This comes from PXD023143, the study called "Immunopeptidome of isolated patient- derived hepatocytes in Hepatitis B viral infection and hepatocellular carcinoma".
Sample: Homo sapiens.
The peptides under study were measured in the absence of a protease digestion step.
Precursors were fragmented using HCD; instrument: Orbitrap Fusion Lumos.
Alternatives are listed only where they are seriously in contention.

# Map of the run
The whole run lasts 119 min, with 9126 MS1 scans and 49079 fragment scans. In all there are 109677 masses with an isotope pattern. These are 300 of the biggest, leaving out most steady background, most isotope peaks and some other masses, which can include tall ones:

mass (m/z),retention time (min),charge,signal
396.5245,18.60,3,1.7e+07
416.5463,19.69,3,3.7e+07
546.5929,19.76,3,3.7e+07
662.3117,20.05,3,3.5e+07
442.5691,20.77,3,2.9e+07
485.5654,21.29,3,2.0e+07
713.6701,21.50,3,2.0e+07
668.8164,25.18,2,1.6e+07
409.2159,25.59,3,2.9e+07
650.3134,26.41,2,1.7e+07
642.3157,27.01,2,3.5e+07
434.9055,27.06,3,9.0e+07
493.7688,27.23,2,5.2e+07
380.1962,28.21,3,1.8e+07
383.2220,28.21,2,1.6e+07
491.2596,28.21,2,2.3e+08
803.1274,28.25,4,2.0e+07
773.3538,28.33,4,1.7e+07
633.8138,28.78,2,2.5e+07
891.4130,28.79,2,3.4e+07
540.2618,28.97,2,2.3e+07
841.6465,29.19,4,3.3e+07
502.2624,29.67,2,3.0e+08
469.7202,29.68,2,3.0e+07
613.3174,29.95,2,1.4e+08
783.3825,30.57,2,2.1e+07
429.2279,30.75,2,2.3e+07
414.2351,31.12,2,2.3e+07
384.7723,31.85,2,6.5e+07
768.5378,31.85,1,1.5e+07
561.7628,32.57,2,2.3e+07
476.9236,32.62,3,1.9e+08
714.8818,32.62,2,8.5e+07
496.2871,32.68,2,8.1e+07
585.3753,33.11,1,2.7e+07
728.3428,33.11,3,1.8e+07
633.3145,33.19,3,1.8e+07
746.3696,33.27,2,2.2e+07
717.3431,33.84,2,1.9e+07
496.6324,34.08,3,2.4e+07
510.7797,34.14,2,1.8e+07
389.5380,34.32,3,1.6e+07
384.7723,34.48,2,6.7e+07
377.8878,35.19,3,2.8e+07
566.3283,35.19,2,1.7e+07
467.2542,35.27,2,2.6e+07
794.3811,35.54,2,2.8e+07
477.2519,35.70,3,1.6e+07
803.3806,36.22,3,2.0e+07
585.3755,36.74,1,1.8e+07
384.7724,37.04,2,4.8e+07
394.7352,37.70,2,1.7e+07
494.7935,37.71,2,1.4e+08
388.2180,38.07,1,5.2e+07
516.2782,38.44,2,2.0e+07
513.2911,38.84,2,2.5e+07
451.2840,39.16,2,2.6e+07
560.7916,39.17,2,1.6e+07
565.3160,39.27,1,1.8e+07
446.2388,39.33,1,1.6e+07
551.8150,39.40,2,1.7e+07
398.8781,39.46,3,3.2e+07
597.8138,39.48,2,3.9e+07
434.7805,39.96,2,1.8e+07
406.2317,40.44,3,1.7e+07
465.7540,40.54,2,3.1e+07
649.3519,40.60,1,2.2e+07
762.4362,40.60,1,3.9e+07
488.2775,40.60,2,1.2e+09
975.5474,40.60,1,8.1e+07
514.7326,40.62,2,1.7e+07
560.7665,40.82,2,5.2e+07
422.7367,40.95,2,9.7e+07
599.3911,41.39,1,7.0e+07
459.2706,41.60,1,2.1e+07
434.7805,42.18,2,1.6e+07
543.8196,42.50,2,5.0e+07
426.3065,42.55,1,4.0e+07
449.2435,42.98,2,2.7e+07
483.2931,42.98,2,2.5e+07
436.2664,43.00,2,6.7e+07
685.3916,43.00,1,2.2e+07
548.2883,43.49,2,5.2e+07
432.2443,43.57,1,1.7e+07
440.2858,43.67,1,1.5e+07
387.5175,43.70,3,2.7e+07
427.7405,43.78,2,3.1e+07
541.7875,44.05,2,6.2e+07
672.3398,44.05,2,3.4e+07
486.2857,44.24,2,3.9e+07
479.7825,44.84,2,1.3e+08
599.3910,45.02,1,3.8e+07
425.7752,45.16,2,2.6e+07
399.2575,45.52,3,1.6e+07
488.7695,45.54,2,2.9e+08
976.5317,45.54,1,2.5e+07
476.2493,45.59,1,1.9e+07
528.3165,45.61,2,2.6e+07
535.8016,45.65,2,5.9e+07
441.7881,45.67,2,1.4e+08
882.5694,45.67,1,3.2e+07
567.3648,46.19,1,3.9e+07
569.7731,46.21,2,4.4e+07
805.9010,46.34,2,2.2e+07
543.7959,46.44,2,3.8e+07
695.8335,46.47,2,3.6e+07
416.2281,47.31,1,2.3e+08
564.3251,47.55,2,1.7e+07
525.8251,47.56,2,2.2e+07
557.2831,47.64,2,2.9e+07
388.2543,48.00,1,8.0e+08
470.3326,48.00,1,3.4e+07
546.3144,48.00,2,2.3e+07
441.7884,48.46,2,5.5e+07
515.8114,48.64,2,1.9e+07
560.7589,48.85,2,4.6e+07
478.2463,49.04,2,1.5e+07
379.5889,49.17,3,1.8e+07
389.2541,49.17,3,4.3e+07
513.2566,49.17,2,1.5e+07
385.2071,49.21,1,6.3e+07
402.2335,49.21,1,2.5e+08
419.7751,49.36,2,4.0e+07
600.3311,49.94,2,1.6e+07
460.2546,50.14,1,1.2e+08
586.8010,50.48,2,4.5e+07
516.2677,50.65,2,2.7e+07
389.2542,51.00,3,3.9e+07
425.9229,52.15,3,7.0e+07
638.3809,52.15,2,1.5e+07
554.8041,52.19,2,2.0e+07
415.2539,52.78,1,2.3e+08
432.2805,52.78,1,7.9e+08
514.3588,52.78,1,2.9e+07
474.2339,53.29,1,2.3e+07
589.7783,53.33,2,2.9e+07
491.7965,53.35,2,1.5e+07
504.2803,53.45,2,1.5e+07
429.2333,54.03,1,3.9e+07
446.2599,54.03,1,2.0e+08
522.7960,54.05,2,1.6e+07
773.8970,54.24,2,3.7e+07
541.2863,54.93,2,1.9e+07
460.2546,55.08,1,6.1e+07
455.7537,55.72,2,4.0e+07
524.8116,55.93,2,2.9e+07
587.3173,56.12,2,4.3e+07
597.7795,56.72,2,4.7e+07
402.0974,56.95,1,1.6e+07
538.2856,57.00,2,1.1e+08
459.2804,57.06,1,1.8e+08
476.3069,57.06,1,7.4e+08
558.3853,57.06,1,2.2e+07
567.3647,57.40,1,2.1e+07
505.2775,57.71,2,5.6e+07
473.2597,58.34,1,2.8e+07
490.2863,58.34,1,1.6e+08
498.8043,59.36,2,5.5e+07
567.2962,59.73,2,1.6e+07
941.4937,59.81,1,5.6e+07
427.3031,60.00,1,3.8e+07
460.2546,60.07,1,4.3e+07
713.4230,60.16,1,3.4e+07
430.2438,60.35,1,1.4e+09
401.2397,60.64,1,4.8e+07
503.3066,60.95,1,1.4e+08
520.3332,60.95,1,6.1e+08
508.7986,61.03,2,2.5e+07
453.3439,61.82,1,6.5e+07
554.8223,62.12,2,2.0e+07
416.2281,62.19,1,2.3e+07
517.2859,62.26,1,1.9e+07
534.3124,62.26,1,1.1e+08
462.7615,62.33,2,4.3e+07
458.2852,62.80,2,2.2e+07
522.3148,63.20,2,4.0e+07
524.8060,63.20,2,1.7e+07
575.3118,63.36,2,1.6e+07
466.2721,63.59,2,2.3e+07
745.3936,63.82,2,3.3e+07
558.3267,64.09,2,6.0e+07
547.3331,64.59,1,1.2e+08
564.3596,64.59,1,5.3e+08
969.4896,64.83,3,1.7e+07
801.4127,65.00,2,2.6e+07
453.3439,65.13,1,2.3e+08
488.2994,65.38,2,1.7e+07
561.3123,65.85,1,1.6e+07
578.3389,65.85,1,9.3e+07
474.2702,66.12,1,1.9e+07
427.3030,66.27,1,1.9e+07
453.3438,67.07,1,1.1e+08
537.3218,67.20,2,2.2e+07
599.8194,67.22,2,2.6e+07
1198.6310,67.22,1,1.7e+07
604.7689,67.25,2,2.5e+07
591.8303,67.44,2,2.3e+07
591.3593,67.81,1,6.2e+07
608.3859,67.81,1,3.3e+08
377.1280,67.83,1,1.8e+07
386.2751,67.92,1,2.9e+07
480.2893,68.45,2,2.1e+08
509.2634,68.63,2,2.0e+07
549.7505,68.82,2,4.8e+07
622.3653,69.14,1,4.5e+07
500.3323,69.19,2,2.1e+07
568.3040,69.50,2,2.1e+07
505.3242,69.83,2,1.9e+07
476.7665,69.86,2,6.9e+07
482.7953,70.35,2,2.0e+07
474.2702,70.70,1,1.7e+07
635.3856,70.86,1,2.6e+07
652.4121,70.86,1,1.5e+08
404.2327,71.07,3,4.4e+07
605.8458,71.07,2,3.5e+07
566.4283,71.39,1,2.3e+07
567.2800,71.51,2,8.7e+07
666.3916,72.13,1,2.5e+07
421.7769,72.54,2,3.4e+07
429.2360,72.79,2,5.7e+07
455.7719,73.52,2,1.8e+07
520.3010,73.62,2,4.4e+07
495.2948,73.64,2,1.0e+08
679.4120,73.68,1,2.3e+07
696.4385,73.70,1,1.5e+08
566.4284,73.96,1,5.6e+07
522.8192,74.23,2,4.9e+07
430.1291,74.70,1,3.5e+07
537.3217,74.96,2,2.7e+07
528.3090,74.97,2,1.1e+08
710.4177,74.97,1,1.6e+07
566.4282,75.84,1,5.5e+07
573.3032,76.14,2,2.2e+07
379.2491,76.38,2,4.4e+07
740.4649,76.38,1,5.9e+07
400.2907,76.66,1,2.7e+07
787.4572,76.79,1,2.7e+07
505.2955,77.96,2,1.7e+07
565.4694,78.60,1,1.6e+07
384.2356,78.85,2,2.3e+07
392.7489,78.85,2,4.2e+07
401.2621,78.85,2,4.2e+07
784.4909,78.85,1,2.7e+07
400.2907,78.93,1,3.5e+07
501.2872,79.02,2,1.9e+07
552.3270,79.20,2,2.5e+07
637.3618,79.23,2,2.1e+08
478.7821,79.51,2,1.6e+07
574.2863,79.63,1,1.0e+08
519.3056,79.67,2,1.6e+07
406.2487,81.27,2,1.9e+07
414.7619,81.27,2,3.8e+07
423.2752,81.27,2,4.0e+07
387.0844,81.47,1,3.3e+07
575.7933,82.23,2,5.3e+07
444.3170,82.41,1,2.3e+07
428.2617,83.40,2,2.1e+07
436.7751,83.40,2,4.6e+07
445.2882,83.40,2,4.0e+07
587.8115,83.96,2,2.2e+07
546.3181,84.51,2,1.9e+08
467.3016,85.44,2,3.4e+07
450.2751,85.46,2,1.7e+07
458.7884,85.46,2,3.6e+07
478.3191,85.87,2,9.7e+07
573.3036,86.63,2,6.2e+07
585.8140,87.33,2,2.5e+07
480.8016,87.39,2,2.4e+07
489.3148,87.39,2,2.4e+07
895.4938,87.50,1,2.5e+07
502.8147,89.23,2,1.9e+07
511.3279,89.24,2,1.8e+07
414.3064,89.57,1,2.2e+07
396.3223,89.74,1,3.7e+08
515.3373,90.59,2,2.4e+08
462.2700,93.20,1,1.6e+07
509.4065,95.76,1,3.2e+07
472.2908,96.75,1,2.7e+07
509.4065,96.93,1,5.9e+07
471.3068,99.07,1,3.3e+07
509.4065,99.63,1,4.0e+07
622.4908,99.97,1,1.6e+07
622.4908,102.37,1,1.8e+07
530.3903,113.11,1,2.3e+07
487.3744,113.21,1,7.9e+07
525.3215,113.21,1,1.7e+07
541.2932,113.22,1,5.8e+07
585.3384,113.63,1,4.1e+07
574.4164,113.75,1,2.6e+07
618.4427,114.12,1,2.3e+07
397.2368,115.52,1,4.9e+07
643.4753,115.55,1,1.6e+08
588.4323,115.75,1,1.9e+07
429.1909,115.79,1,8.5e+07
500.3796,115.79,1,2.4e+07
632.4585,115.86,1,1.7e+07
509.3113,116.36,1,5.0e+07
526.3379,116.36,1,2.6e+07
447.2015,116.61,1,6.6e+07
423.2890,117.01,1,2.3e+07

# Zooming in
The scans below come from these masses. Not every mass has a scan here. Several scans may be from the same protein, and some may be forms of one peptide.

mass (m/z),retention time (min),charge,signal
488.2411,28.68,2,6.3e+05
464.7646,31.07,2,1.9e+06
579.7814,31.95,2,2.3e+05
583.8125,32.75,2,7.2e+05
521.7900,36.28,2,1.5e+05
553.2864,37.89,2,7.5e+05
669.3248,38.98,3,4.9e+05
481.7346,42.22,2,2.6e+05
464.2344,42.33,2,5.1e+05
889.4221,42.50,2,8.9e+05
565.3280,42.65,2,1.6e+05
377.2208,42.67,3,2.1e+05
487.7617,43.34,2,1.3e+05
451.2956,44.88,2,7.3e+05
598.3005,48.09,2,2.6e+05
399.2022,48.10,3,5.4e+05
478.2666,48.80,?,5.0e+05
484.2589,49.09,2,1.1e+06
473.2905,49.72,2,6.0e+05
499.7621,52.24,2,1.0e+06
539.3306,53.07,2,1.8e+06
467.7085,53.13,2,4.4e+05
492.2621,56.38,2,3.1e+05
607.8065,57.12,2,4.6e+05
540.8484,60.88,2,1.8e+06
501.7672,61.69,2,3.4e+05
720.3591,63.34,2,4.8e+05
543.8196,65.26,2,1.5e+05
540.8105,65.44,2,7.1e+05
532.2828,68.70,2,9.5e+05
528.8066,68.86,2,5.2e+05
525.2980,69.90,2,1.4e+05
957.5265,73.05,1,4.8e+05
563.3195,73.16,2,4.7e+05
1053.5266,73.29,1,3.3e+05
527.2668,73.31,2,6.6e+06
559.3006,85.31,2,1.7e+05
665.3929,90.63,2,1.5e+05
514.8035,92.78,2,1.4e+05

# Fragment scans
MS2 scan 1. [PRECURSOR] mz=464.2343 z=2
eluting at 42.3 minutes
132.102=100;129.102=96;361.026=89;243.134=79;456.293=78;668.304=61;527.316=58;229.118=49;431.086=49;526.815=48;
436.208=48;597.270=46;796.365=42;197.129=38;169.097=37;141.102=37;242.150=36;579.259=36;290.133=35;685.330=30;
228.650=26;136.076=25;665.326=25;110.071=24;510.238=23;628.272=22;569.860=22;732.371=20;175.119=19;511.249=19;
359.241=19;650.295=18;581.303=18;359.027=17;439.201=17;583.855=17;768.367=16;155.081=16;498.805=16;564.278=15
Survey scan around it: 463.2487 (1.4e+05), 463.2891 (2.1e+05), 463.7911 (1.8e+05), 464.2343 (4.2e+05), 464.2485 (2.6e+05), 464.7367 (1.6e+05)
Explained peaks:
| m/z | ion |
|---|---|
| 132.102 | y1 +L |
| 169.097 | b2 +AP |
| 510.238 | b5 +PPM[Oxidation] |
| 597.270 | b6 +S |
| 668.304 | b7 +A |
| 796.365 | b8 +Q |
| 242.150 | y2-H2O |
| 243.134 | y2-NH3 |
| 579.259 | b6-H2O |
| 650.295 | b7-H2O |
| 732.371 | b8-CH4SO |
| 141.102 | a2 |
| 768.367 | a8 |
| 439.201 | internal-PPPM[Oxidation] |
| 628.272 | internal-PPM[Oxidation]SAQ |
Assignment: APPPM[Oxidation]SAQL
Confidence: 99%

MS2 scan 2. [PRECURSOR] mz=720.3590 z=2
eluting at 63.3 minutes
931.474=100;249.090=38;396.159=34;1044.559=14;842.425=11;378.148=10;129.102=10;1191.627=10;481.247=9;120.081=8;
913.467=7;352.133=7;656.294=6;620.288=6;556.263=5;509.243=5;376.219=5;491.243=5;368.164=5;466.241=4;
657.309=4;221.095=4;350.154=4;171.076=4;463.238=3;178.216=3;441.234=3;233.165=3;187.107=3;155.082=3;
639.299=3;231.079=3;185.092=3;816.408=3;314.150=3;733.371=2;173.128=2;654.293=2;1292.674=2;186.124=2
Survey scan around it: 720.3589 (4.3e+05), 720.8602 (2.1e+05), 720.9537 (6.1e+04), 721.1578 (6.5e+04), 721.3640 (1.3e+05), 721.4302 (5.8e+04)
Explained peaks:
| m/z | ion |
|---|---|
| 376.219 | y4 |
| 491.243 | y5 +D |
| 620.288 | y6 +E |
| 733.371 | y7 +I |
| 931.474 | y9 +PT |
| 466.241 | y9++ |
| 1044.559 | y10 +I |
| 1191.627 | y11 +F |
| 1292.674 | y12 +T |
| 249.090 | b2 +M[Oxidation]T |
| 396.159 | b3 +F |
| 509.243 | b4 +I |
| 816.408 | y8-H2O |
| 913.467 | y9-H2O |
| 185.092 | b2-CH4SO |
| 231.079 | b2-H2O |
| 378.148 | b3-H2O |
| 221.095 | a2 |
| 368.164 | a3 |
| 481.247 | a4 |
| 186.124 | internal-GK |
| 441.234 | internal-PTIE |
| 556.263 | internal-PTIED |
| 657.309 | internal-PTIEDT |
| 120.081 | immonium F |
Assignment: M[Oxidation]TFIPTIEDTGKA
Confidence: 99%

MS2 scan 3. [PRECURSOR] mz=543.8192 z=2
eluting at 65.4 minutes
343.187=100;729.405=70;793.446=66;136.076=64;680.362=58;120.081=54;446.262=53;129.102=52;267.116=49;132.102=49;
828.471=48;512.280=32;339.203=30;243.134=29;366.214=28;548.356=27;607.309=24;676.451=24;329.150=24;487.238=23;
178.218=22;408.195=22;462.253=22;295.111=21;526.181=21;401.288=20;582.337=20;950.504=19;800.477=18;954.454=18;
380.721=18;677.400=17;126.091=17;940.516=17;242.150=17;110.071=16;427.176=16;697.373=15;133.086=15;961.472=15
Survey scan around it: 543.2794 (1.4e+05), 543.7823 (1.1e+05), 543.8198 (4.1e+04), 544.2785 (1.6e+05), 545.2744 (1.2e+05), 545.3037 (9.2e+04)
Explained peaks:
| m/z | ion |
|---|---|
| 401.288 | y3 +ILR |
| 548.356 | y4 +F |
| 676.451 | y5 +K |
| 120.081 | immonium F |
Assignment: [Gln->pyro-Glu]-QVAEKFILR
Confidence: 35%
Lower-ranked matches: ALGPALQAAFK, probability 5%

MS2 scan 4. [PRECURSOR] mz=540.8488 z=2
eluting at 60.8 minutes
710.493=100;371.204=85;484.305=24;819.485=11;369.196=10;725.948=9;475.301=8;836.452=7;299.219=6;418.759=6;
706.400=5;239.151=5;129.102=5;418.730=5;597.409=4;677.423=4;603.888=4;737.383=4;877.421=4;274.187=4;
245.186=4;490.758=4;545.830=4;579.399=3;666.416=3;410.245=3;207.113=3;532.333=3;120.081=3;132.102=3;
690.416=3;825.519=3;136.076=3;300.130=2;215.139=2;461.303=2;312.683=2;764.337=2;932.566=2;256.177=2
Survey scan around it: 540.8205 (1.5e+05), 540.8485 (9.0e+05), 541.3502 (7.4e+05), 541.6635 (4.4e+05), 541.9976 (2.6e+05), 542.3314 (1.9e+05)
Explained peaks:
| m/z | ion |
|---|---|
| 132.102 | y1 +L |
| 245.186 | y2 +I |
| 710.493 | y6 |
| 825.519 | y7 +D |
| 256.177 | b2 +VR |
| 371.204 | b3 +D |
| 312.683 | b5++ +PR |
| 418.759 | b7++ +VL |
| 475.301 | b8++ +I |
| 239.151 | b2-NH3 |
| 706.400 | b6-NH3 |
| 819.485 | b7-NH3 |
| 410.245 | b7-NH3++ |
| 932.566 | b8-NH3 |
| 532.333 | parent-NH3++ |
| 579.399 | internal-PRVLI |
Assignment: VRDPRVLIL
Confidence: 98%

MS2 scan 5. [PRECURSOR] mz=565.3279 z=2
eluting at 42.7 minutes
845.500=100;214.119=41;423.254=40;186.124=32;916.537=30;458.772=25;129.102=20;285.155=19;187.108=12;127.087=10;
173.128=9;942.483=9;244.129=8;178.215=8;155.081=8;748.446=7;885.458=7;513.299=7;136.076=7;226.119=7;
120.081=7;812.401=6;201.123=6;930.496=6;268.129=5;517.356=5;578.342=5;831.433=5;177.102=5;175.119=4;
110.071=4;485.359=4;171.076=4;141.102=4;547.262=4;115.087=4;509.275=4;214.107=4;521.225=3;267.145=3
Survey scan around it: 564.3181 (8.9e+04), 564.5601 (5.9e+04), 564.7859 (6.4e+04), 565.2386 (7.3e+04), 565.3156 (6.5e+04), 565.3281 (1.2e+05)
Explained peaks:
| m/z | ion |
|---|---|
| 175.119 | y1 +R |
| 578.342 | y4 +FKQ |
| 748.446 | y6 +GI |
| 845.500 | y7 +P |
| 423.254 | y7++ |
| 916.537 | y8 +A |
| 458.772 | y8++ |
| 214.119 | b2 +NV |
| 285.155 | b3 +A |
| 267.145 | b3-H2O |
| 268.129 | b3-NH3 |
| 186.124 | a2 |
| 127.087 | internal-PG-CO |
| 155.081 | internal-PG |
| 226.119 | internal-APG |
| 120.081 | immonium F |
Assignment: NVAPGIFKQR
Confidence: 99%

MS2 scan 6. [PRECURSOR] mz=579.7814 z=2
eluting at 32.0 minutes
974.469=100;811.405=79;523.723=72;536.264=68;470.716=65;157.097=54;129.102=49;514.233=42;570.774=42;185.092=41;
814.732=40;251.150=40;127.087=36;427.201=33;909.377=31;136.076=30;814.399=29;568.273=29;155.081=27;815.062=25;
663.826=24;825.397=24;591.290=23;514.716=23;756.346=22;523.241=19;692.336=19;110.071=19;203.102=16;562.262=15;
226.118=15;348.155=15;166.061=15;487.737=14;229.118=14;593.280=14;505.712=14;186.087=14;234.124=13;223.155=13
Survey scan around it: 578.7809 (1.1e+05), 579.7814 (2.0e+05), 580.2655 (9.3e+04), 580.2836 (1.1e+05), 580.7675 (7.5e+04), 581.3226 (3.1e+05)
Explained peaks:
| m/z | ion |
|---|---|
| 568.273 | y5 |
| 811.405 | y7 +SR |
| 974.469 | y8 +Y |
| 487.737 | y8++ |
| 536.264 | y9++ +P |
| 185.092 | b2 +SP |
| 348.155 | b3 +Y |
| 591.290 | b5 +SR |
| 825.397 | b7 +PH |
| 470.716 | b8++ +D |
| 514.233 | b9++ +S |
| 157.097 | a2 |
| 570.774 | parent-H2O++ |
| 110.071 | immonium H |
| 136.076 | immonium Y |
Assignment: SPYSRPHDSL
Confidence: 99%

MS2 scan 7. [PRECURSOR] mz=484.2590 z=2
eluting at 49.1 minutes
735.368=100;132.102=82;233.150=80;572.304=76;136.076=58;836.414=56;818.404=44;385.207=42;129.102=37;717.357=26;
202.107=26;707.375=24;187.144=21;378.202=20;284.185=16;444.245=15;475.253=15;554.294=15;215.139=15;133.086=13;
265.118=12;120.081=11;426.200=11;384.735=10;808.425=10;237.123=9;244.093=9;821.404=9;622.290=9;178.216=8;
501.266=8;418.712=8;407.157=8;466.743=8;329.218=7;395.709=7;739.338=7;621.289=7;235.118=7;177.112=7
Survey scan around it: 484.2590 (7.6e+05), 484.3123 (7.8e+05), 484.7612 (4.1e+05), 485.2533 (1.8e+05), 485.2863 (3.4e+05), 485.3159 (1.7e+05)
Explained peaks:
| m/z | ion |
|---|---|
| 132.102 | y1 +I |
| 233.150 | y2 +T |
| 329.218 | b3 +KSI |
| 444.245 | b4 +D |
| 501.266 | b5 +G |
| 572.304 | b6 +A |
| 735.368 | b7 +Y |
| 836.414 | b8 +T |
| 418.712 | b8++ |
| 215.139 | y2-H2O |
| 378.202 | y3-H2O |
| 621.289 | y6-H2O |
| 821.404 | y8-H2O |
| 554.294 | b6-H2O |
| 717.357 | b7-H2O |
| 818.404 | b8-H2O |
| 707.375 | a7 |
| 808.425 | a8 |
| 475.253 | parent-H2O++ |
| 237.123 | internal-YT-CO |
| 244.093 | internal-DGA |
| 265.118 | internal-YT |
| 407.157 | internal-DGAY |
| 136.076 | immonium Y |
Assignment: KSIDGAYTI
Confidence: 99%

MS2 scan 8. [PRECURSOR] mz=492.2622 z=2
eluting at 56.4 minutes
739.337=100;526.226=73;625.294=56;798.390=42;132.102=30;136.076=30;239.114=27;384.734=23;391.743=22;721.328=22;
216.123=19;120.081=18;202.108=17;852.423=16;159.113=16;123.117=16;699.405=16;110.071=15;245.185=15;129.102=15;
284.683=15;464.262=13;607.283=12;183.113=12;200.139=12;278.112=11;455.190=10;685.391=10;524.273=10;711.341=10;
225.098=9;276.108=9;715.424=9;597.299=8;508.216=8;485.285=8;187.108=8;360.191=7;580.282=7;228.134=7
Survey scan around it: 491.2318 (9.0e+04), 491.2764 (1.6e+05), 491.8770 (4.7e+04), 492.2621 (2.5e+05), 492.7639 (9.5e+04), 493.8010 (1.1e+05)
Explained peaks:
| m/z | ion |
|---|---|
| 132.102 | y1 +L |
| 245.185 | y2 +L |
| 239.114 | b2 +TH |
| 455.190 | b4 +TD |
| 526.226 | b5 +A |
| 625.294 | b6 +V |
| 739.337 | b7 +N |
| 852.423 | b8 +L |
| 508.216 | b5-H2O |
| 607.283 | b6-H2O |
| 721.328 | b7-H2O |
| 597.299 | a6 |
| 711.341 | a7 |
| 200.139 | internal-NL-CO |
| 228.134 | internal-NL |
| 110.071 | immonium H |
Assignment: THTDAVNLL
Confidence: 99%

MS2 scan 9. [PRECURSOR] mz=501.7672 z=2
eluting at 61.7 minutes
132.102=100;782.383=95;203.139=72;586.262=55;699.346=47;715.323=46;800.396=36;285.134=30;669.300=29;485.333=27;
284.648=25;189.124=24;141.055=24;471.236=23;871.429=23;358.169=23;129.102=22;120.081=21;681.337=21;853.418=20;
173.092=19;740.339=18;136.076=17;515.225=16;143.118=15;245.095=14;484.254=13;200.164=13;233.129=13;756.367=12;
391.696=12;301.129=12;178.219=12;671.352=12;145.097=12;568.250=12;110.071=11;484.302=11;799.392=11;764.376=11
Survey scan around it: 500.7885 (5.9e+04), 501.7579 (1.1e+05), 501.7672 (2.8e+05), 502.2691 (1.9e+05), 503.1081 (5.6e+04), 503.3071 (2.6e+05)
Explained peaks:
| m/z | ion |
|---|---|
| 132.102 | y1 +L |
| 203.139 | y2 +A |
| 285.134 | b2 +FH |
| 515.225 | b4 +TE |
| 586.262 | b5 +A |
| 699.346 | b6 +L |
| 800.396 | b7 +T |
| 871.429 | b8 +A |
| 568.250 | b5-H2O |
| 681.337 | b6-H2O |
| 782.383 | b7-H2O |
| 391.696 | b7-H2O++ |
| 853.418 | b8-H2O |
| 671.352 | a6 |
| 145.097 | internal-TA-CO |
| 173.092 | internal-TA |
| 110.071 | immonium H |
| 120.081 | immonium F |
Assignment: FHTEALTAL
Confidence: 99%

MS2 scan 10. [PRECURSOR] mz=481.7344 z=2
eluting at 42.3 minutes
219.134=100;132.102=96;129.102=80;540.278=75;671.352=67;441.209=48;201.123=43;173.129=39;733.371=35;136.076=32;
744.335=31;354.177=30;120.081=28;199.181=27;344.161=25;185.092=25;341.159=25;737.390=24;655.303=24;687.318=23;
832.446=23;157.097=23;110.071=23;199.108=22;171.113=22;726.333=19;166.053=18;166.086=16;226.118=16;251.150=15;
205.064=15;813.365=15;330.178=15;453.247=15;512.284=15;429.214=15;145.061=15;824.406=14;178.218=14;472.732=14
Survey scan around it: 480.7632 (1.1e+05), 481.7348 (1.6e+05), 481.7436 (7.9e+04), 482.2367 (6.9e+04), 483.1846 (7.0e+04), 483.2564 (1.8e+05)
Explained peaks:
| m/z | ion |
|---|---|
| 132.102 | y1 +L |
| 219.134 | y2 +S |
| 185.092 | b2 +SP |
| 441.209 | b4 +QQ |
| 540.278 | b5 +V |
| 687.318 | b6 +M[Oxidation] |
| 744.335 | b7 +G |
| 201.123 | y2-H2O |
| 157.097 | a2 |
| 512.284 | a5 |
| 472.732 | parent-H2O++ |
| 145.061 | internal-GS |
| 205.064 | internal-M[Oxidation]G |
| 226.118 | internal-PQ |
| 354.177 | internal-PQQ |
| 453.247 | internal-PQQV |
Assignment: SPQQVM[Oxidation]GSL
Confidence: 99%

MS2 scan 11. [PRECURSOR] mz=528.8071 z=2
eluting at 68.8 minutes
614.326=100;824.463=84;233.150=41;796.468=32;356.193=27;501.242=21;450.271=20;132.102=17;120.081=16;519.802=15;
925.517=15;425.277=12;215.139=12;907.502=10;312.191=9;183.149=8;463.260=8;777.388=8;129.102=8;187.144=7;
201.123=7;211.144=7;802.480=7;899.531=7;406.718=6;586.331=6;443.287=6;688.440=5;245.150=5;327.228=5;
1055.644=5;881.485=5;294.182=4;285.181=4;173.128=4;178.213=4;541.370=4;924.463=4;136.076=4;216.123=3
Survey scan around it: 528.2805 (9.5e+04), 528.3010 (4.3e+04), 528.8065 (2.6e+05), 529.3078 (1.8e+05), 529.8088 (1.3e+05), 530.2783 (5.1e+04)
Explained peaks:
| m/z | ion |
|---|---|
| 132.102 | y1 +L |
| 233.150 | y2 +T |
| 443.287 | y4 +PL |
| 501.242 | b4 |
| 614.326 | b5 +L |
| 356.193 | b6++ +P |
| 824.463 | b7 +L |
| 925.517 | b8 +T |
| 463.260 | b8++ |
| 215.139 | y2-H2O |
| 425.277 | y4-H2O |
| 907.502 | b8-H2O |
| 586.331 | a5 |
| 796.468 | a7 |
| 519.802 | parent-H2O++ |
| 183.149 | internal-LP-CO |
| 211.144 | internal-LP |
| 294.182 | internal-PLT-H2O |
| 312.191 | internal-PLT |
Assignment: NRTELPLTL
Confidence: 99%

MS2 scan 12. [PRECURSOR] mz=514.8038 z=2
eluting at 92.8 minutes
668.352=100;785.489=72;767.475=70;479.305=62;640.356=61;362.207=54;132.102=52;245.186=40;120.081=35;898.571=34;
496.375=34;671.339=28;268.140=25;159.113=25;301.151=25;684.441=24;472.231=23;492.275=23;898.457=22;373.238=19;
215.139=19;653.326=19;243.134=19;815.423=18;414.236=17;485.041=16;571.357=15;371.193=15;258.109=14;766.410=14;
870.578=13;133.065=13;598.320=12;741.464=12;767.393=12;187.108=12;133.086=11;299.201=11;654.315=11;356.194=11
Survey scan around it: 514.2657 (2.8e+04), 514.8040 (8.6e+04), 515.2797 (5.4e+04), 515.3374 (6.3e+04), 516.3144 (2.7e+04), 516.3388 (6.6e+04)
Explained peaks:
| m/z | ion |
|---|---|
| 132.102 | y1 +L |
| 245.186 | y2 +L |
| 187.108 | b2 +SV |
| 301.151 | b3 +N |
| 414.236 | b4 +I |
| 671.339 | b6 +QE |
| 653.326 | b6-H2O |
| 654.315 | b6-NH3 |
| 766.410 | b7-H2O |
| 767.393 | b7-NH3 |
| 159.113 | a2 |
| 356.194 | internal-NIQ |
| 371.193 | internal-IQE |
Assignment: SVNIQELLL
Confidence: 99%

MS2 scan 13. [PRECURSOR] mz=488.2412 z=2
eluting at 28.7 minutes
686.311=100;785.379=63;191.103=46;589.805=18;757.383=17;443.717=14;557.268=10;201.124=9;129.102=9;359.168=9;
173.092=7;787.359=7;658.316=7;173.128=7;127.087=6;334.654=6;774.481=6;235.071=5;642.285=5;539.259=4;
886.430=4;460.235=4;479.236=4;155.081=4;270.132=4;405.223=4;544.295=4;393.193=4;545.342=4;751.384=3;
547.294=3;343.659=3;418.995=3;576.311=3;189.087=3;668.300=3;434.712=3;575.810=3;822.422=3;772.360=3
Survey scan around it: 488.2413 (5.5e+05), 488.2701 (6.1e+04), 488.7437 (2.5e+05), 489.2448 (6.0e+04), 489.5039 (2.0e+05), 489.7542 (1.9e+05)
Explained peaks:
| m/z | ion |
|---|---|
| 191.103 | y2 +TA |
| 359.168 | b3 +SRD |
| 557.268 | b5 +PT |
| 686.311 | b6 +E |
| 343.659 | b6++ |
| 785.379 | b7 +V |
| 393.193 | b7++ |
| 886.430 | b8 +T |
| 443.717 | b8++ |
| 173.092 | y2-H2O |
| 539.259 | b5-H2O |
| 270.132 | b5-H2O++ |
| 668.300 | b6-H2O |
| 334.654 | b6-H2O++ |
| 434.712 | b8-H2O++ |
| 658.316 | a6 |
| 757.383 | a7 |
| 479.236 | parent-H2O++ |
| 173.128 | internal-VT-CO |
| 201.124 | internal-VT |
Assignment: SRDPTEVTA
Confidence: 98%

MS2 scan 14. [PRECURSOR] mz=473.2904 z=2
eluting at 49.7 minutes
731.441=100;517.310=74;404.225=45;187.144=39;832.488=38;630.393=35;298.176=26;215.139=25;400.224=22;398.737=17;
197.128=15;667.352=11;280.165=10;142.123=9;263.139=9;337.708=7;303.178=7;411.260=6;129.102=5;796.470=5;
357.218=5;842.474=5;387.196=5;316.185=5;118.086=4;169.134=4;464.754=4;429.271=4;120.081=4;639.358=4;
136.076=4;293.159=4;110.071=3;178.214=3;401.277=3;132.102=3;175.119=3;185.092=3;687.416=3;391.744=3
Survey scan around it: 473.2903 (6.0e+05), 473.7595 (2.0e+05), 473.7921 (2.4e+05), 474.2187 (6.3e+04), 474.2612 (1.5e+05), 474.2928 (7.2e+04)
Explained peaks:
| m/z | ion |
|---|---|
| 175.119 | y1 +R |
| 303.178 | y3 +AG |
| 404.225 | y4 +T |
| 517.310 | y5 +I |
| 630.393 | y6 +L |
| 731.441 | y7 +T |
| 832.488 | y8 +T |
| 215.139 | b2 +IT |
| 316.185 | b3 +T |
| 429.271 | b4 +L |
| 387.196 | y4-NH3 |
| 357.218 | y7-H2O++ |
| 197.128 | b2-H2O |
| 298.176 | b3-H2O |
| 411.260 | b4-H2O |
| 187.144 | a2 |
| 401.277 | a4 |
Assignment: ITTLITAGR
Confidence: 99%

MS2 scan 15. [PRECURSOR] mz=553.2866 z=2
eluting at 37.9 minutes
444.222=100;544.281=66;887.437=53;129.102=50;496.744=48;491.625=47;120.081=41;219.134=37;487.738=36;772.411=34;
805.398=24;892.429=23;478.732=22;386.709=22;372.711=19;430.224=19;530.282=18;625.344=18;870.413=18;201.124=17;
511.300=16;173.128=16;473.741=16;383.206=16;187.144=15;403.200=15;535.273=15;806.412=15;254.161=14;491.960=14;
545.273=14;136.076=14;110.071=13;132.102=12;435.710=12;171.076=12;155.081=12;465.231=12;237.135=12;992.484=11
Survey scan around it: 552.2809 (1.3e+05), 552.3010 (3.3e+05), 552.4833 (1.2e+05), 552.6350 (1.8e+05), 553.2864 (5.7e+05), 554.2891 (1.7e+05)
Explained peaks:
| m/z | ion |
|---|---|
| 132.102 | y1 +L |
| 219.134 | y2 +S |
| 254.161 | b2 +RP |
| 383.206 | b3 +E |
| 511.300 | b4 +K |
| 625.344 | b5 +N |
| 772.411 | b6 +F |
| 386.709 | b6++ |
| 887.437 | b7 +D |
| 444.222 | b7++ |
| 487.738 | b8++ +S |
| 201.124 | y2-H2O |
| 237.135 | b2-NH3 |
| 870.413 | b7-NH3 |
| 435.710 | b7-NH3++ |
| 478.732 | b8-H2O++ |
| 544.281 | parent-H2O++ |
| 120.081 | immonium F |
Assignment: RPEKNFDSL
Confidence: 99%

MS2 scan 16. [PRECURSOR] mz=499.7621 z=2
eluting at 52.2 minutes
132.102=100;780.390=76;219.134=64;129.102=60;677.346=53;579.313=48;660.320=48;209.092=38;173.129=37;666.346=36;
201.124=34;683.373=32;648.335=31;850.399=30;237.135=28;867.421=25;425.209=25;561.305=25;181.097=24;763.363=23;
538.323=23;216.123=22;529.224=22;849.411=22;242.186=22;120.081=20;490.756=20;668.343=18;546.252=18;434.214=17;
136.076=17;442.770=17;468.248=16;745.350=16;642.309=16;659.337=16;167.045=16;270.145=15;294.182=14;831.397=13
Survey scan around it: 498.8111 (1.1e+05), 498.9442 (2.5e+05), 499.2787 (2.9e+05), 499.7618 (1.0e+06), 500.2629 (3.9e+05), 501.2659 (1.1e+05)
Explained peaks:
| m/z | ion |
|---|---|
| 132.102 | y1 +L |
| 219.134 | y2 +S |
| 677.346 | y6 |
| 209.092 | b2 +[Gln->pyro-Glu]-QP |
| 579.313 | b5 +IKE |
| 666.346 | b6 +S |
| 780.390 | b7 +N |
| 867.421 | b8 +S |
| 434.214 | b8++ |
| 201.124 | y2-H2O |
| 659.337 | y6-H2O |
| 660.320 | y6-NH3 |
| 561.305 | b5-H2O |
| 648.335 | b6-H2O |
| 763.363 | b7-NH3 |
| 849.411 | b8-H2O |
| 850.399 | b8-NH3 |
| 425.209 | b8-H2O++ |
| 181.097 | a2 |
| 294.182 | a3 |
| 490.756 | parent-H2O++ |
| 242.186 | internal-IK |
Assignment: [Gln->pyro-Glu]-QPIKESNSL
Confidence: 98%

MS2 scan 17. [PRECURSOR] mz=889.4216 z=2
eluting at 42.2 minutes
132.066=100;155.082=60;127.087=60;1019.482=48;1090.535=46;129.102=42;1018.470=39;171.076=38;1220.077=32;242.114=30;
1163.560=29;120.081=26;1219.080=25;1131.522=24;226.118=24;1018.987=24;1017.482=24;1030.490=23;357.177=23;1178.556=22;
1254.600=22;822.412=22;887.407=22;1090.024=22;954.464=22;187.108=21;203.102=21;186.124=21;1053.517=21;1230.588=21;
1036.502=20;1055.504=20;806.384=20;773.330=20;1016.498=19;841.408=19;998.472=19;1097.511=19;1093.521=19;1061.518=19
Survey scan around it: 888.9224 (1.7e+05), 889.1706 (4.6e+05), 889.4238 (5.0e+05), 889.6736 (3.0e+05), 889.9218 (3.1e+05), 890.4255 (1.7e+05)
Explained peaks: nothing assigned
Assignment: no confident match

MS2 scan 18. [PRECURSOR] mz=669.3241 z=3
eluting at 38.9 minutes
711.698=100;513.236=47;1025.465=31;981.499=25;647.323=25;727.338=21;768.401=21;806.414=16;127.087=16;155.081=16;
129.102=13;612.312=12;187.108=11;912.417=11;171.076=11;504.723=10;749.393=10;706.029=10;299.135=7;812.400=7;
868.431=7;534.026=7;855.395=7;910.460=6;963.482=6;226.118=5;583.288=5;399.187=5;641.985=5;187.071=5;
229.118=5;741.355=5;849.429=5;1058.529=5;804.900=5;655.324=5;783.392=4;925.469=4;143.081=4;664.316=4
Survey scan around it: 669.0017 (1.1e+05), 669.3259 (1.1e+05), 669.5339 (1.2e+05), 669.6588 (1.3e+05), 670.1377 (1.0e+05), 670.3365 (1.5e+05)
Explained peaks: nothing assigned
Assignment: unassigned

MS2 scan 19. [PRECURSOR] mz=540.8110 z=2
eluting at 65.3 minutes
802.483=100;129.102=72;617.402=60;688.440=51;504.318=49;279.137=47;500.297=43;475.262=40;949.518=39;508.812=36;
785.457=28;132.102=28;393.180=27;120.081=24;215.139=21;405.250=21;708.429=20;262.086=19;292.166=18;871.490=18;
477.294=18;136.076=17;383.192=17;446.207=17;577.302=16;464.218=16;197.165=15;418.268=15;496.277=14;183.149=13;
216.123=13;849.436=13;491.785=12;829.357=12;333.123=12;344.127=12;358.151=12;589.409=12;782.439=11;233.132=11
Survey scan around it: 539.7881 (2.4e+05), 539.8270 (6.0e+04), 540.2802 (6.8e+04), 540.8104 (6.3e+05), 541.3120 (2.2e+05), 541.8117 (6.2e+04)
Explained peaks:
| m/z | ion |
|---|---|
| 132.102 | y1 +L |
| 279.137 | y2 +M[Oxidation] |
| 393.180 | y3 +N |
| 464.218 | y4 +A |
| 577.302 | y5 +L |
| 292.166 | b2 +KY |
| 405.250 | b3 +L |
| 504.318 | b4 +V |
| 617.402 | b5 +L |
| 688.440 | b6 +A |
| 802.483 | b7 +N |
| 949.518 | b8 +M[Oxidation] |
| 475.262 | b8++ |
| 215.139 | y2-CH4SO |
| 446.207 | y4-H2O |
| 785.457 | b7-NH3 |
| 589.409 | a5 |
| 508.812 | parent-CH4SO++ |
| 262.086 | internal-NM[Oxidation] |
| 333.123 | internal-ANM[Oxidation] |
| 136.076 | immonium Y |
Assignment: KYLVLANM[Oxidation]L
Confidence: 99%

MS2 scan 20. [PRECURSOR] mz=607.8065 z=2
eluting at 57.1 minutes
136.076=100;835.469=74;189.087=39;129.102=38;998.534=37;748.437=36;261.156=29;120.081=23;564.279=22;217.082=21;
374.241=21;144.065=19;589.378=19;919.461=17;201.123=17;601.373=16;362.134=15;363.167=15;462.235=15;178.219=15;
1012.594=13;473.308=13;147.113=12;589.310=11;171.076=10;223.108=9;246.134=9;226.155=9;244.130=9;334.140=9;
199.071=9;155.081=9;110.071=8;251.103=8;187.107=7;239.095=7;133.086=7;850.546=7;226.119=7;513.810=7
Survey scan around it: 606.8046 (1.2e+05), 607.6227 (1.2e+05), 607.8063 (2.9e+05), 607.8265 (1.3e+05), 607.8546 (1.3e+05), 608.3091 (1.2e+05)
Explained peaks:
| m/z | ion |
|---|---|
| 147.113 | y1 +K |
| 261.156 | y2 +N |
| 374.241 | y3 +I |
| 473.308 | y4 +V |
| 601.373 | y5 +Q |
| 748.437 | y6 +F |
| 835.469 | y7 +S |
| 998.534 | y8 +Y |
| 217.082 | b2 +DT |
| 129.102 | y1-H2O |
| 244.130 | y2-NH3 |
| 199.071 | b2-H2O |
| 362.134 | b3-H2O |
| 189.087 | a2 |
| 223.108 | internal-YS-CO |
| 251.103 | internal-YS |
| 363.167 | internal-SFQ |
| 462.235 | internal-SFQV |
| 120.081 | immonium F |
| 136.076 | immonium Y |
Assignment: DTYSFQVINK
Confidence: 99%

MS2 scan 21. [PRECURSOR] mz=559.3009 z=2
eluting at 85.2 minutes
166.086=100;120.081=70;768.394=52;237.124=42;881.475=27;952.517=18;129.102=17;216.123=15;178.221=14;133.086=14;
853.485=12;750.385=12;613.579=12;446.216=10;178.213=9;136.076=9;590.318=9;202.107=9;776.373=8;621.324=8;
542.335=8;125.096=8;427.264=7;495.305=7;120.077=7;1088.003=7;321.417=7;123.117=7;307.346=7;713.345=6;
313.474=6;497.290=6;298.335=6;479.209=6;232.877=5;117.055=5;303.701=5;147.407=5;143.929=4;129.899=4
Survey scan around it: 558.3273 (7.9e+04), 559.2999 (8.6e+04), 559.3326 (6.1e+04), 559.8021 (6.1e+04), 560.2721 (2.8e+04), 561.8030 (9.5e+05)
Explained peaks:
| m/z | ion |
|---|---|
| 166.086 | y1 +F |
| 237.124 | y2 +A |
| 713.345 | y6 |
| 621.324 | b5 |
| 768.394 | b6 +F |
| 881.475 | b7 +L |
| 952.517 | b8 +A |
| 750.385 | b6-H2O |
| 853.485 | a7 |
| 120.081 | immonium F |
| 136.076 | immonium Y |
Assignment: KYLESFLAF
Confidence: 99%

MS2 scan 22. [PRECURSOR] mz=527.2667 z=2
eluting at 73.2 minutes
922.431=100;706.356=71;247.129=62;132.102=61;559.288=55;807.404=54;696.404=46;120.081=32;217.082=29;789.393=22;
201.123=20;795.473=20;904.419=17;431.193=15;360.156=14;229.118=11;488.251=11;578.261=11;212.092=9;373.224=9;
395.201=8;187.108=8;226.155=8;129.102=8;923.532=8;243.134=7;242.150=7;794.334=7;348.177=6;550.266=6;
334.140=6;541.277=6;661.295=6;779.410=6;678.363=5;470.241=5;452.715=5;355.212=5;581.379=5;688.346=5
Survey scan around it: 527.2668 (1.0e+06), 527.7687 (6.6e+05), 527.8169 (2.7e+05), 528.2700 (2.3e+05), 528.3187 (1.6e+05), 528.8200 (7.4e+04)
Explained peaks:
| m/z | ion |
|---|---|
| 132.102 | y1 +L |
| 247.129 | y2 +D |
| 348.177 | y3 +T |
| 226.155 | b2 +KP |
| 373.224 | b3 +F |
| 488.251 | b4 +D |
| 559.288 | b5 +A |
| 706.356 | b6 +F |
| 807.404 | b7 +T |
| 922.431 | b8 +D |
| 229.118 | y2-H2O |
| 355.212 | b3-H2O |
| 470.241 | b4-H2O |
| 541.277 | b5-H2O |
| 688.346 | b6-H2O |
| 789.393 | b7-H2O |
| 395.201 | b7-H2O++ |
| 904.419 | b8-H2O |
| 452.715 | b8-H2O++ |
| 678.363 | a6 |
| 779.410 | a7 |
| 217.082 | internal-TD |
| 334.140 | internal-FDA |
| 360.156 | internal-PFD |
| 431.193 | internal-PFDA |
| 578.261 | internal-PFDAF |
| 120.081 | immonium F |
Assignment: KPFDAFTDL
Confidence: 99%

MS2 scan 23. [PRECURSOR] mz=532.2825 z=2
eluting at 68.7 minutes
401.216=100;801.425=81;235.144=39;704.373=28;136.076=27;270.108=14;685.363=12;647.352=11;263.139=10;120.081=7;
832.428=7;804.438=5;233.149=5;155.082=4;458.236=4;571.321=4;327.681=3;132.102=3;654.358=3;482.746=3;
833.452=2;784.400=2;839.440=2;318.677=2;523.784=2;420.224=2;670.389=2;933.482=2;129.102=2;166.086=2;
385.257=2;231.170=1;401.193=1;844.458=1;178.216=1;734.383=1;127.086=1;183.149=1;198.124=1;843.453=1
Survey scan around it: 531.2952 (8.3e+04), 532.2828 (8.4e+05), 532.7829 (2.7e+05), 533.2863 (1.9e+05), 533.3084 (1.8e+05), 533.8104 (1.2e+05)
Explained peaks:
| m/z | ion |
|---|---|
| 166.086 | y1 +F |
| 647.352 | y5 |
| 704.373 | y6 +G |
| 801.425 | y7 +P |
| 401.216 | y7++ |
| 482.746 | y8++ +Y |
| 263.139 | b2 +VY |
| 784.400 | y7-NH3 |
| 235.144 | a2 |
| 127.086 | internal-PG-CO |
| 155.082 | internal-PG |
| 270.108 | internal-PGD |
| 120.081 | immonium F |
| 136.076 | immonium Y |
Assignment: VYPGDPLRF
Confidence: 99%

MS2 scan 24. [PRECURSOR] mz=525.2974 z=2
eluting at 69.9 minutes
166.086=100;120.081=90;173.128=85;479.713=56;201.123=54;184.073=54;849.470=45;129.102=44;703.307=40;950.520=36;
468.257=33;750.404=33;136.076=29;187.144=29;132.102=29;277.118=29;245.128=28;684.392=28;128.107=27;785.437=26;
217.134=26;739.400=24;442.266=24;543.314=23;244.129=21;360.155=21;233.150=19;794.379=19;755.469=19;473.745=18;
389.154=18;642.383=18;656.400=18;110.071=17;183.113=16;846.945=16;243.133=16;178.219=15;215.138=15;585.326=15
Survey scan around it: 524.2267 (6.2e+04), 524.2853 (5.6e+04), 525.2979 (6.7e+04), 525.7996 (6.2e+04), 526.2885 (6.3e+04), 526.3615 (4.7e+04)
Explained peaks:
| m/z | ion |
|---|---|
| 166.086 | y1 +F |
| 750.404 | y6 |
| 849.470 | y7 +V |
| 950.520 | y8 +T |
| 201.123 | b2 +VT |
| 543.314 | b5 +VDK |
| 642.383 | b6 +V |
| 755.469 | b7 +L |
| 277.118 | y2-H2O |
| 183.113 | b2-H2O |
| 173.128 | a2 |
| 215.138 | internal-LE-CO |
| 243.133 | internal-LE |
| 244.129 | internal-DK |
| 442.266 | internal-VDKV |
| 120.081 | immonium F |
Assignment: VTVDKVLEF
Confidence: 99%

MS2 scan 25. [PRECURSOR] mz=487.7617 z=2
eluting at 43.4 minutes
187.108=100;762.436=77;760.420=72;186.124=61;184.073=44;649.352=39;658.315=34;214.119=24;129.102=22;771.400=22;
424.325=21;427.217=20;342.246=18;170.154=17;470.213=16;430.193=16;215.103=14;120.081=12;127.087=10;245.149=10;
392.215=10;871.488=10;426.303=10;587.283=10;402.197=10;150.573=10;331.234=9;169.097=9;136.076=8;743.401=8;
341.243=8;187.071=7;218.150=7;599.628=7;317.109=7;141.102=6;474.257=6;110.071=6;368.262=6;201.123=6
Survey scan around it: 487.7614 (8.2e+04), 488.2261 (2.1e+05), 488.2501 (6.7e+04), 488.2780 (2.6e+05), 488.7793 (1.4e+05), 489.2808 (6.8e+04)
Explained peaks:
| m/z | ion |
|---|---|
| 218.150 | y2 +AK |
| 331.234 | y3 +I |
| 760.420 | y7 |
| 215.103 | b2 +DV |
| 129.102 | y1-H2O |
| 201.123 | y2-NH3 |
| 743.401 | y7-NH3 |
| 187.108 | a2 |
| 317.109 | internal-SDN |
| 430.193 | internal-SDNI |
Assignment: DVSDNIIAK
Confidence: 90%

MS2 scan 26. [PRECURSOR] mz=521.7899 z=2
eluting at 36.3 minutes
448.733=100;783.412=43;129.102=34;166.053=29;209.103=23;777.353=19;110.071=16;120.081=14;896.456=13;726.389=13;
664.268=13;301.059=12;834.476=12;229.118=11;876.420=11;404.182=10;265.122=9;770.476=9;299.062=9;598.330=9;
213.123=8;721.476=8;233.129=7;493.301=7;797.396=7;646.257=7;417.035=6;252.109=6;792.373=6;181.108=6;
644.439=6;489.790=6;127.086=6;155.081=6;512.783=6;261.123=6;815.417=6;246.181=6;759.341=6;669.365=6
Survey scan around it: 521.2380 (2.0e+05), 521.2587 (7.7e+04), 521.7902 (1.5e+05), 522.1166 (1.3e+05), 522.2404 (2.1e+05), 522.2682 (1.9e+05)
Explained peaks:
| m/z | ion |
|---|---|
| 246.181 | y2 +KV |
| 834.476 | y7 |
| 209.103 | b2 +AH |
| 797.396 | b7 |
| 770.476 | y7-CH4SO |
| 181.108 | a2 |
| 489.790 | parent-CH4SO++ |
| 512.783 | parent-H2O++ |
| 110.071 | immonium H |
Assignment: AHSIQIM[Oxidation]KV
Confidence: 85%

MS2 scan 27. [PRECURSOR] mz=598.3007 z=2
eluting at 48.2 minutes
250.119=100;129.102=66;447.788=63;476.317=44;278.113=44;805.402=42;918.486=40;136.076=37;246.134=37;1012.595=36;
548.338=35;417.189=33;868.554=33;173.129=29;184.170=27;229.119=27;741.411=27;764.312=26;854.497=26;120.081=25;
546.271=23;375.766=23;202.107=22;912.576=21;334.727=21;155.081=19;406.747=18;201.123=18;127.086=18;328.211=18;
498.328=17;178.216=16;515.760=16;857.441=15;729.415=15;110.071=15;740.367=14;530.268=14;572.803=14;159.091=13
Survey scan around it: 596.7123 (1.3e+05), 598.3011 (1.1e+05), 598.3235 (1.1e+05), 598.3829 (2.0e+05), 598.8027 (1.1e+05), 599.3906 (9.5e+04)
Explained peaks:
| m/z | ion |
|---|---|
| 417.189 | y3 +HNF |
| 530.268 | y4 +I |
| 805.402 | y6 +M[Oxidation]K |
| 918.486 | y7 +I |
| 278.113 | b2 +NY |
| 515.760 | b8++ |
| 250.119 | a2 |
| 110.071 | immonium H |
| 120.081 | immonium F |
| 136.076 | immonium Y |
Assignment: NYIM[Oxidation]KIHNF
Confidence: 99%

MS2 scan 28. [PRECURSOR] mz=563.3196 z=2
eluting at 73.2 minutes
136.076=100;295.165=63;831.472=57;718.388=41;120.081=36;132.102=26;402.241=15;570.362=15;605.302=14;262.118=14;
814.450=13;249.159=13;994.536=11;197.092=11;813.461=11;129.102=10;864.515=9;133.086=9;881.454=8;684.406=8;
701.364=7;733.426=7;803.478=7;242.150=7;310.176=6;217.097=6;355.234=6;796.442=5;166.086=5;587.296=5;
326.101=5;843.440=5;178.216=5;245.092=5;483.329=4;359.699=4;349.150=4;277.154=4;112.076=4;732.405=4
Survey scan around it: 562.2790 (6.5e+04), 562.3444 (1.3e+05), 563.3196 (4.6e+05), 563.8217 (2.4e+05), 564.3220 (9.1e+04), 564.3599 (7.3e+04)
Explained peaks:
| m/z | ion |
|---|---|
| 132.102 | y1 +L |
| 295.165 | y2 +Y |
| 864.515 | y7 |
| 262.118 | b2 +FN |
| 349.150 | b3 +S |
| 605.302 | b5 +KQ |
| 718.388 | b6 +L |
| 359.699 | b6++ |
| 831.472 | b7 +L |
| 994.536 | b8 +Y |
| 277.154 | y2-H2O |
| 245.092 | b2-NH3 |
| 587.296 | b5-H2O |
| 701.364 | b6-NH3 |
| 813.461 | b7-H2O |
| 814.450 | b7-NH3 |
| 803.478 | a7 |
| 242.150 | internal-QL |
| 355.234 | internal-QLL |
| 483.329 | internal-KQLL |
| 120.081 | immonium F |
| 136.076 | immonium Y |
Assignment: FNSKQLLYL
Confidence: 99%

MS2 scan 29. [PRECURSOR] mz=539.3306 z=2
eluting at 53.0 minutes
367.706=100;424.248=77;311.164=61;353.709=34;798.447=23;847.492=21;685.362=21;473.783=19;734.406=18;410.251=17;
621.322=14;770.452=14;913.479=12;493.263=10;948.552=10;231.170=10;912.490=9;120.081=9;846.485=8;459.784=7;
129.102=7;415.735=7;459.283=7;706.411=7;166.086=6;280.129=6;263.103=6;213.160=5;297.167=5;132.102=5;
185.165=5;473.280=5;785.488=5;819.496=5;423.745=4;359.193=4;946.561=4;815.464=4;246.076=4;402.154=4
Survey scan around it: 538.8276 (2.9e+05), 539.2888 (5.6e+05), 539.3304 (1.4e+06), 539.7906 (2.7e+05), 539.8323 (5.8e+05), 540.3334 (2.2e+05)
Explained peaks:
| m/z | ion |
|---|---|
| 132.102 | y1 +L |
| 231.170 | y2 +V |
| 493.263 | b4 |
| 621.322 | b5 +Q |
| 311.164 | b5++ |
| 734.406 | b6 +I |
| 367.706 | b6++ |
| 847.492 | b7 +L |
| 424.248 | b7++ |
| 946.561 | b8 +V |
| 473.783 | b8++ |
| 213.160 | y2-H2O |
| 359.193 | b6-NH3++ |
| 415.735 | b7-NH3++ |
| 706.411 | a6 |
| 819.496 | a7 |
Assignment: QRAHQILVL
Confidence: 99%

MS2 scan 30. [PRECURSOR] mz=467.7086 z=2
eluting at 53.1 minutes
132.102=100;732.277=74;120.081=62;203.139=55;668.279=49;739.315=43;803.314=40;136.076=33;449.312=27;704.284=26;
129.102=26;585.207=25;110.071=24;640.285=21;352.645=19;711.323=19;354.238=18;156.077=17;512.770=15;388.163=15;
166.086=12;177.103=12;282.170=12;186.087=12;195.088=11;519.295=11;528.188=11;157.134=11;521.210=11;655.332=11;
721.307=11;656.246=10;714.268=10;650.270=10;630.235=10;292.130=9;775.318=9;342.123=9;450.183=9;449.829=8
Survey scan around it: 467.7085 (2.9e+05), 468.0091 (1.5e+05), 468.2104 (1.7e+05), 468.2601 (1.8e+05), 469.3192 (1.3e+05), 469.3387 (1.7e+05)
Explained peaks:
| m/z | ion |
|---|---|
| 132.102 | y1 +L |
| 203.139 | y2 +A |
| 195.088 | b2 +GH |
| 342.123 | b3 +M[Oxidation] |
| 528.188 | b5 +GE |
| 585.207 | b6 +G |
| 732.277 | b7 +F |
| 803.314 | b8 +A |
| 521.210 | b6-CH4SO |
| 668.279 | b7-CH4SO |
| 714.268 | b7-H2O |
| 739.315 | b8-CH4SO |
| 704.284 | a7 |
| 775.318 | a8 |
| 110.071 | immonium H |
| 120.081 | immonium F |
Assignment: GHM[Oxidation]GEGFAL
Confidence: 99%

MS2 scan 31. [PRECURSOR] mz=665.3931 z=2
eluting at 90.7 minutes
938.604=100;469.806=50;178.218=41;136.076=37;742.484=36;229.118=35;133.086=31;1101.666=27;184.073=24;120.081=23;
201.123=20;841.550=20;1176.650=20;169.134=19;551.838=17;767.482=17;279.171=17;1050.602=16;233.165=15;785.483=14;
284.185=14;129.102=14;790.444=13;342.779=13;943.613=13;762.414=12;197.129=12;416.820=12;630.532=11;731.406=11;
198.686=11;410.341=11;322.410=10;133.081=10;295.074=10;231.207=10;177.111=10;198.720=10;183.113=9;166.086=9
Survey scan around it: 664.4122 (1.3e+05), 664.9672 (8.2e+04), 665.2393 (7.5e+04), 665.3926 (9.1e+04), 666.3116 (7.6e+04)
Explained peaks:
| m/z | ion |
|---|---|
| 742.484 | y6 |
| 841.550 | y7 +V |
| 938.604 | y8 +P |
| 469.806 | y8++ |
| 1101.666 | y9 +Y |
| 229.118 | b2 +EV |
| 201.123 | a2 |
| 169.134 | internal-PV-CO |
| 197.129 | internal-PV |
| 136.076 | immonium Y |
Assignment: EVYPVELLLVR
Confidence: 90%

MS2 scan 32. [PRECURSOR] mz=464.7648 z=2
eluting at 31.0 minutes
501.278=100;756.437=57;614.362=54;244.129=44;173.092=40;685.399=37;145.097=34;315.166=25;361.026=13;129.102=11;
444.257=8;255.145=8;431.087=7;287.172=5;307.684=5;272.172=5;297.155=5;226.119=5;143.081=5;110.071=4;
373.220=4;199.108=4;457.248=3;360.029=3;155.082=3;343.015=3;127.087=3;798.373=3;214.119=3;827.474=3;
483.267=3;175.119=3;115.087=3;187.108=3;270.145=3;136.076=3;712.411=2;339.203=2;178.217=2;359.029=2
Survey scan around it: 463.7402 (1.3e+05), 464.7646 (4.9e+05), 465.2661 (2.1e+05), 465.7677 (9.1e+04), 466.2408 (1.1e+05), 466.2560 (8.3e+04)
Explained peaks:
| m/z | ion |
|---|---|
| 175.119 | y1 +R |
| 272.172 | y2 +P |
| 373.220 | y3 +T |
| 444.257 | y4 +A |
| 501.278 | y5 +G |
| 614.362 | y6 +I |
| 307.684 | y6++ |
| 685.399 | y7 +A |
| 756.437 | y8 +A |
| 827.474 | y9 +A |
| 173.092 | b2 +TA |
| 244.129 | b3 +A |
| 315.166 | b4 +A |
| 255.145 | y2-NH3 |
| 483.267 | y5-H2O |
| 155.082 | b2-H2O |
| 226.119 | b3-H2O |
| 297.155 | b4-H2O |
| 145.097 | a2 |
| 287.172 | a4 |
| 115.087 | internal-AA-CO |
| 143.081 | internal-AA |
| 199.108 | internal-TP |
| 214.119 | internal-AAA |
| 270.145 | internal-ATP |
Assignment: TAAAIGATPR
Confidence: 99%

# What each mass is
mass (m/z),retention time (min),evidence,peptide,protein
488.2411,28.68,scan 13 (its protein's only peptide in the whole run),SRDPTEVTA,PKLR (rests on one peptide)
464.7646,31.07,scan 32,TAAAIGATPR,NUMA1
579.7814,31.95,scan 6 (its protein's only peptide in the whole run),SPYSRPHDSL,DOK2 (rests on one peptide)
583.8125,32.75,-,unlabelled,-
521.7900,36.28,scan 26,AHSIQIM[Oxidation]KV,RPL18A
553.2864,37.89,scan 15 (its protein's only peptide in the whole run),RPEKNFDSL,RFK (rests on one peptide)
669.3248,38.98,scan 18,unlabelled,-
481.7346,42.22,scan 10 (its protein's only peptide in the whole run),SPQQVM[Oxidation]GSL,CIAO3 (or a close relative) (rests on one peptide)
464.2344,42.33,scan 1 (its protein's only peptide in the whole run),APPPM[Oxidation]SAQL,SF3B2 (rests on one peptide)
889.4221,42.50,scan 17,unlabelled,-
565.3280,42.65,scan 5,NVAPGIFKQR,USP24
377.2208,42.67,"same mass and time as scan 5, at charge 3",NVAPGIFKQR,USP24
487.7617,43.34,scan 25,DVSDNIIAK,HEATR1
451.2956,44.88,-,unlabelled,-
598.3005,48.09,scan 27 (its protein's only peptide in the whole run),NYIM[Oxidation]KIHNF,ADNP (rests on one peptide)
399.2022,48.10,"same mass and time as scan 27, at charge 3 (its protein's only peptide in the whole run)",NYIM[Oxidation]KIHNF,ADNP (rests on one peptide)
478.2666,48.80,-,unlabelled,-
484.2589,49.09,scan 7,KSIDGAYTI,VCAM1
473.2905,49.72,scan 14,ITTLITAGR,MOV10
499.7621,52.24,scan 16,[Gln->pyro-Glu]-QPIKESNSL,USP24
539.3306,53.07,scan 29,QRAHQILVL,TAP2
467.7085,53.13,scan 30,GHM[Oxidation]GEGFAL,GRWD1
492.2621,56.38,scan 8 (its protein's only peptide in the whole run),THTDAVNLL,PTPN13 (rests on one peptide)
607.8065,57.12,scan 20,DTYSFQVINK,HEATR1
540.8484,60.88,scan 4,VRDPRVLIL,TAP2
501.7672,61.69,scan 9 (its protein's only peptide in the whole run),FHTEALTAL,ETF1 (rests on one peptide)
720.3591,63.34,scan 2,M[Oxidation]TFIPTIEDTGKA,VCAM1
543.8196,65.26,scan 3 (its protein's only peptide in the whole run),[Gln->pyro-Glu]-QVAEKFILR (only a guess),"ZNF451, if the peptide is right (rests on one peptide)"
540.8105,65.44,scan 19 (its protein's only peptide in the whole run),KYLVLANM[Oxidation]L,COPS2 (rests on one peptide)
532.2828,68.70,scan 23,VYPGDPLRF,TSEN34
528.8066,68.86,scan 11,NRTELPLTL,GRWD1
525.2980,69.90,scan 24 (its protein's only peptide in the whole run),VTVDKVLEF,IL17RC (rests on one peptide)
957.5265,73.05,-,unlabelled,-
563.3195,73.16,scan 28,FNSKQLLYL,PTP4A1 (or a close relative)
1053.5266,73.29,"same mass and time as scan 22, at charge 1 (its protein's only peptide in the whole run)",KPFDAFTDL,VTN (rests on one peptide)
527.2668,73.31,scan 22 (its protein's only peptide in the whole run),KPFDAFTDL,VTN (rests on one peptide)
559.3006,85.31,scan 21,KYLESFLAF,XPO5
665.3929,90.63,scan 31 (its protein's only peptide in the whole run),EVYPVELLLVR,USP11 (rests on one peptide)
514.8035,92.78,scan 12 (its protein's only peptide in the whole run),SVNIQELLL,ZNF805 (or a close relative) (rests on one peptide)

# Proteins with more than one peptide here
- Scans 2 and 7: 2 peptides of Vascular cell adhesion protein 1 (VCAM1, P19320). These scans cover residues 468-480 and 647-655 of its 739 residues.
- Scans 4 and 29: 2 peptides of Antigen peptide transporter 2 (TAP2, Q03519). These scans cover residues 622-630 and 667-675 of its 686 residues.
- Scans 5 and 16: 2 peptides of Ubiquitin carboxyl-terminal hydrolase 24 (USP24, Q9UPU5). These scans cover residues 1353-1361 and 2358-2367 of its 2620 residues.
- Scans 11 and 30: 2 peptides of Glutamate-rich WD repeat-containing protein 1 (GRWD1, Q9BQ67). These scans cover residues 79-87 and 212-220 of its 446 residues.
- Scans 20 and 25: 2 peptides of HEAT repeat-containing protein 1 (HEATR1, Q9H583). These scans cover residues 233-241 and 1339-1348 of its 2144 residues.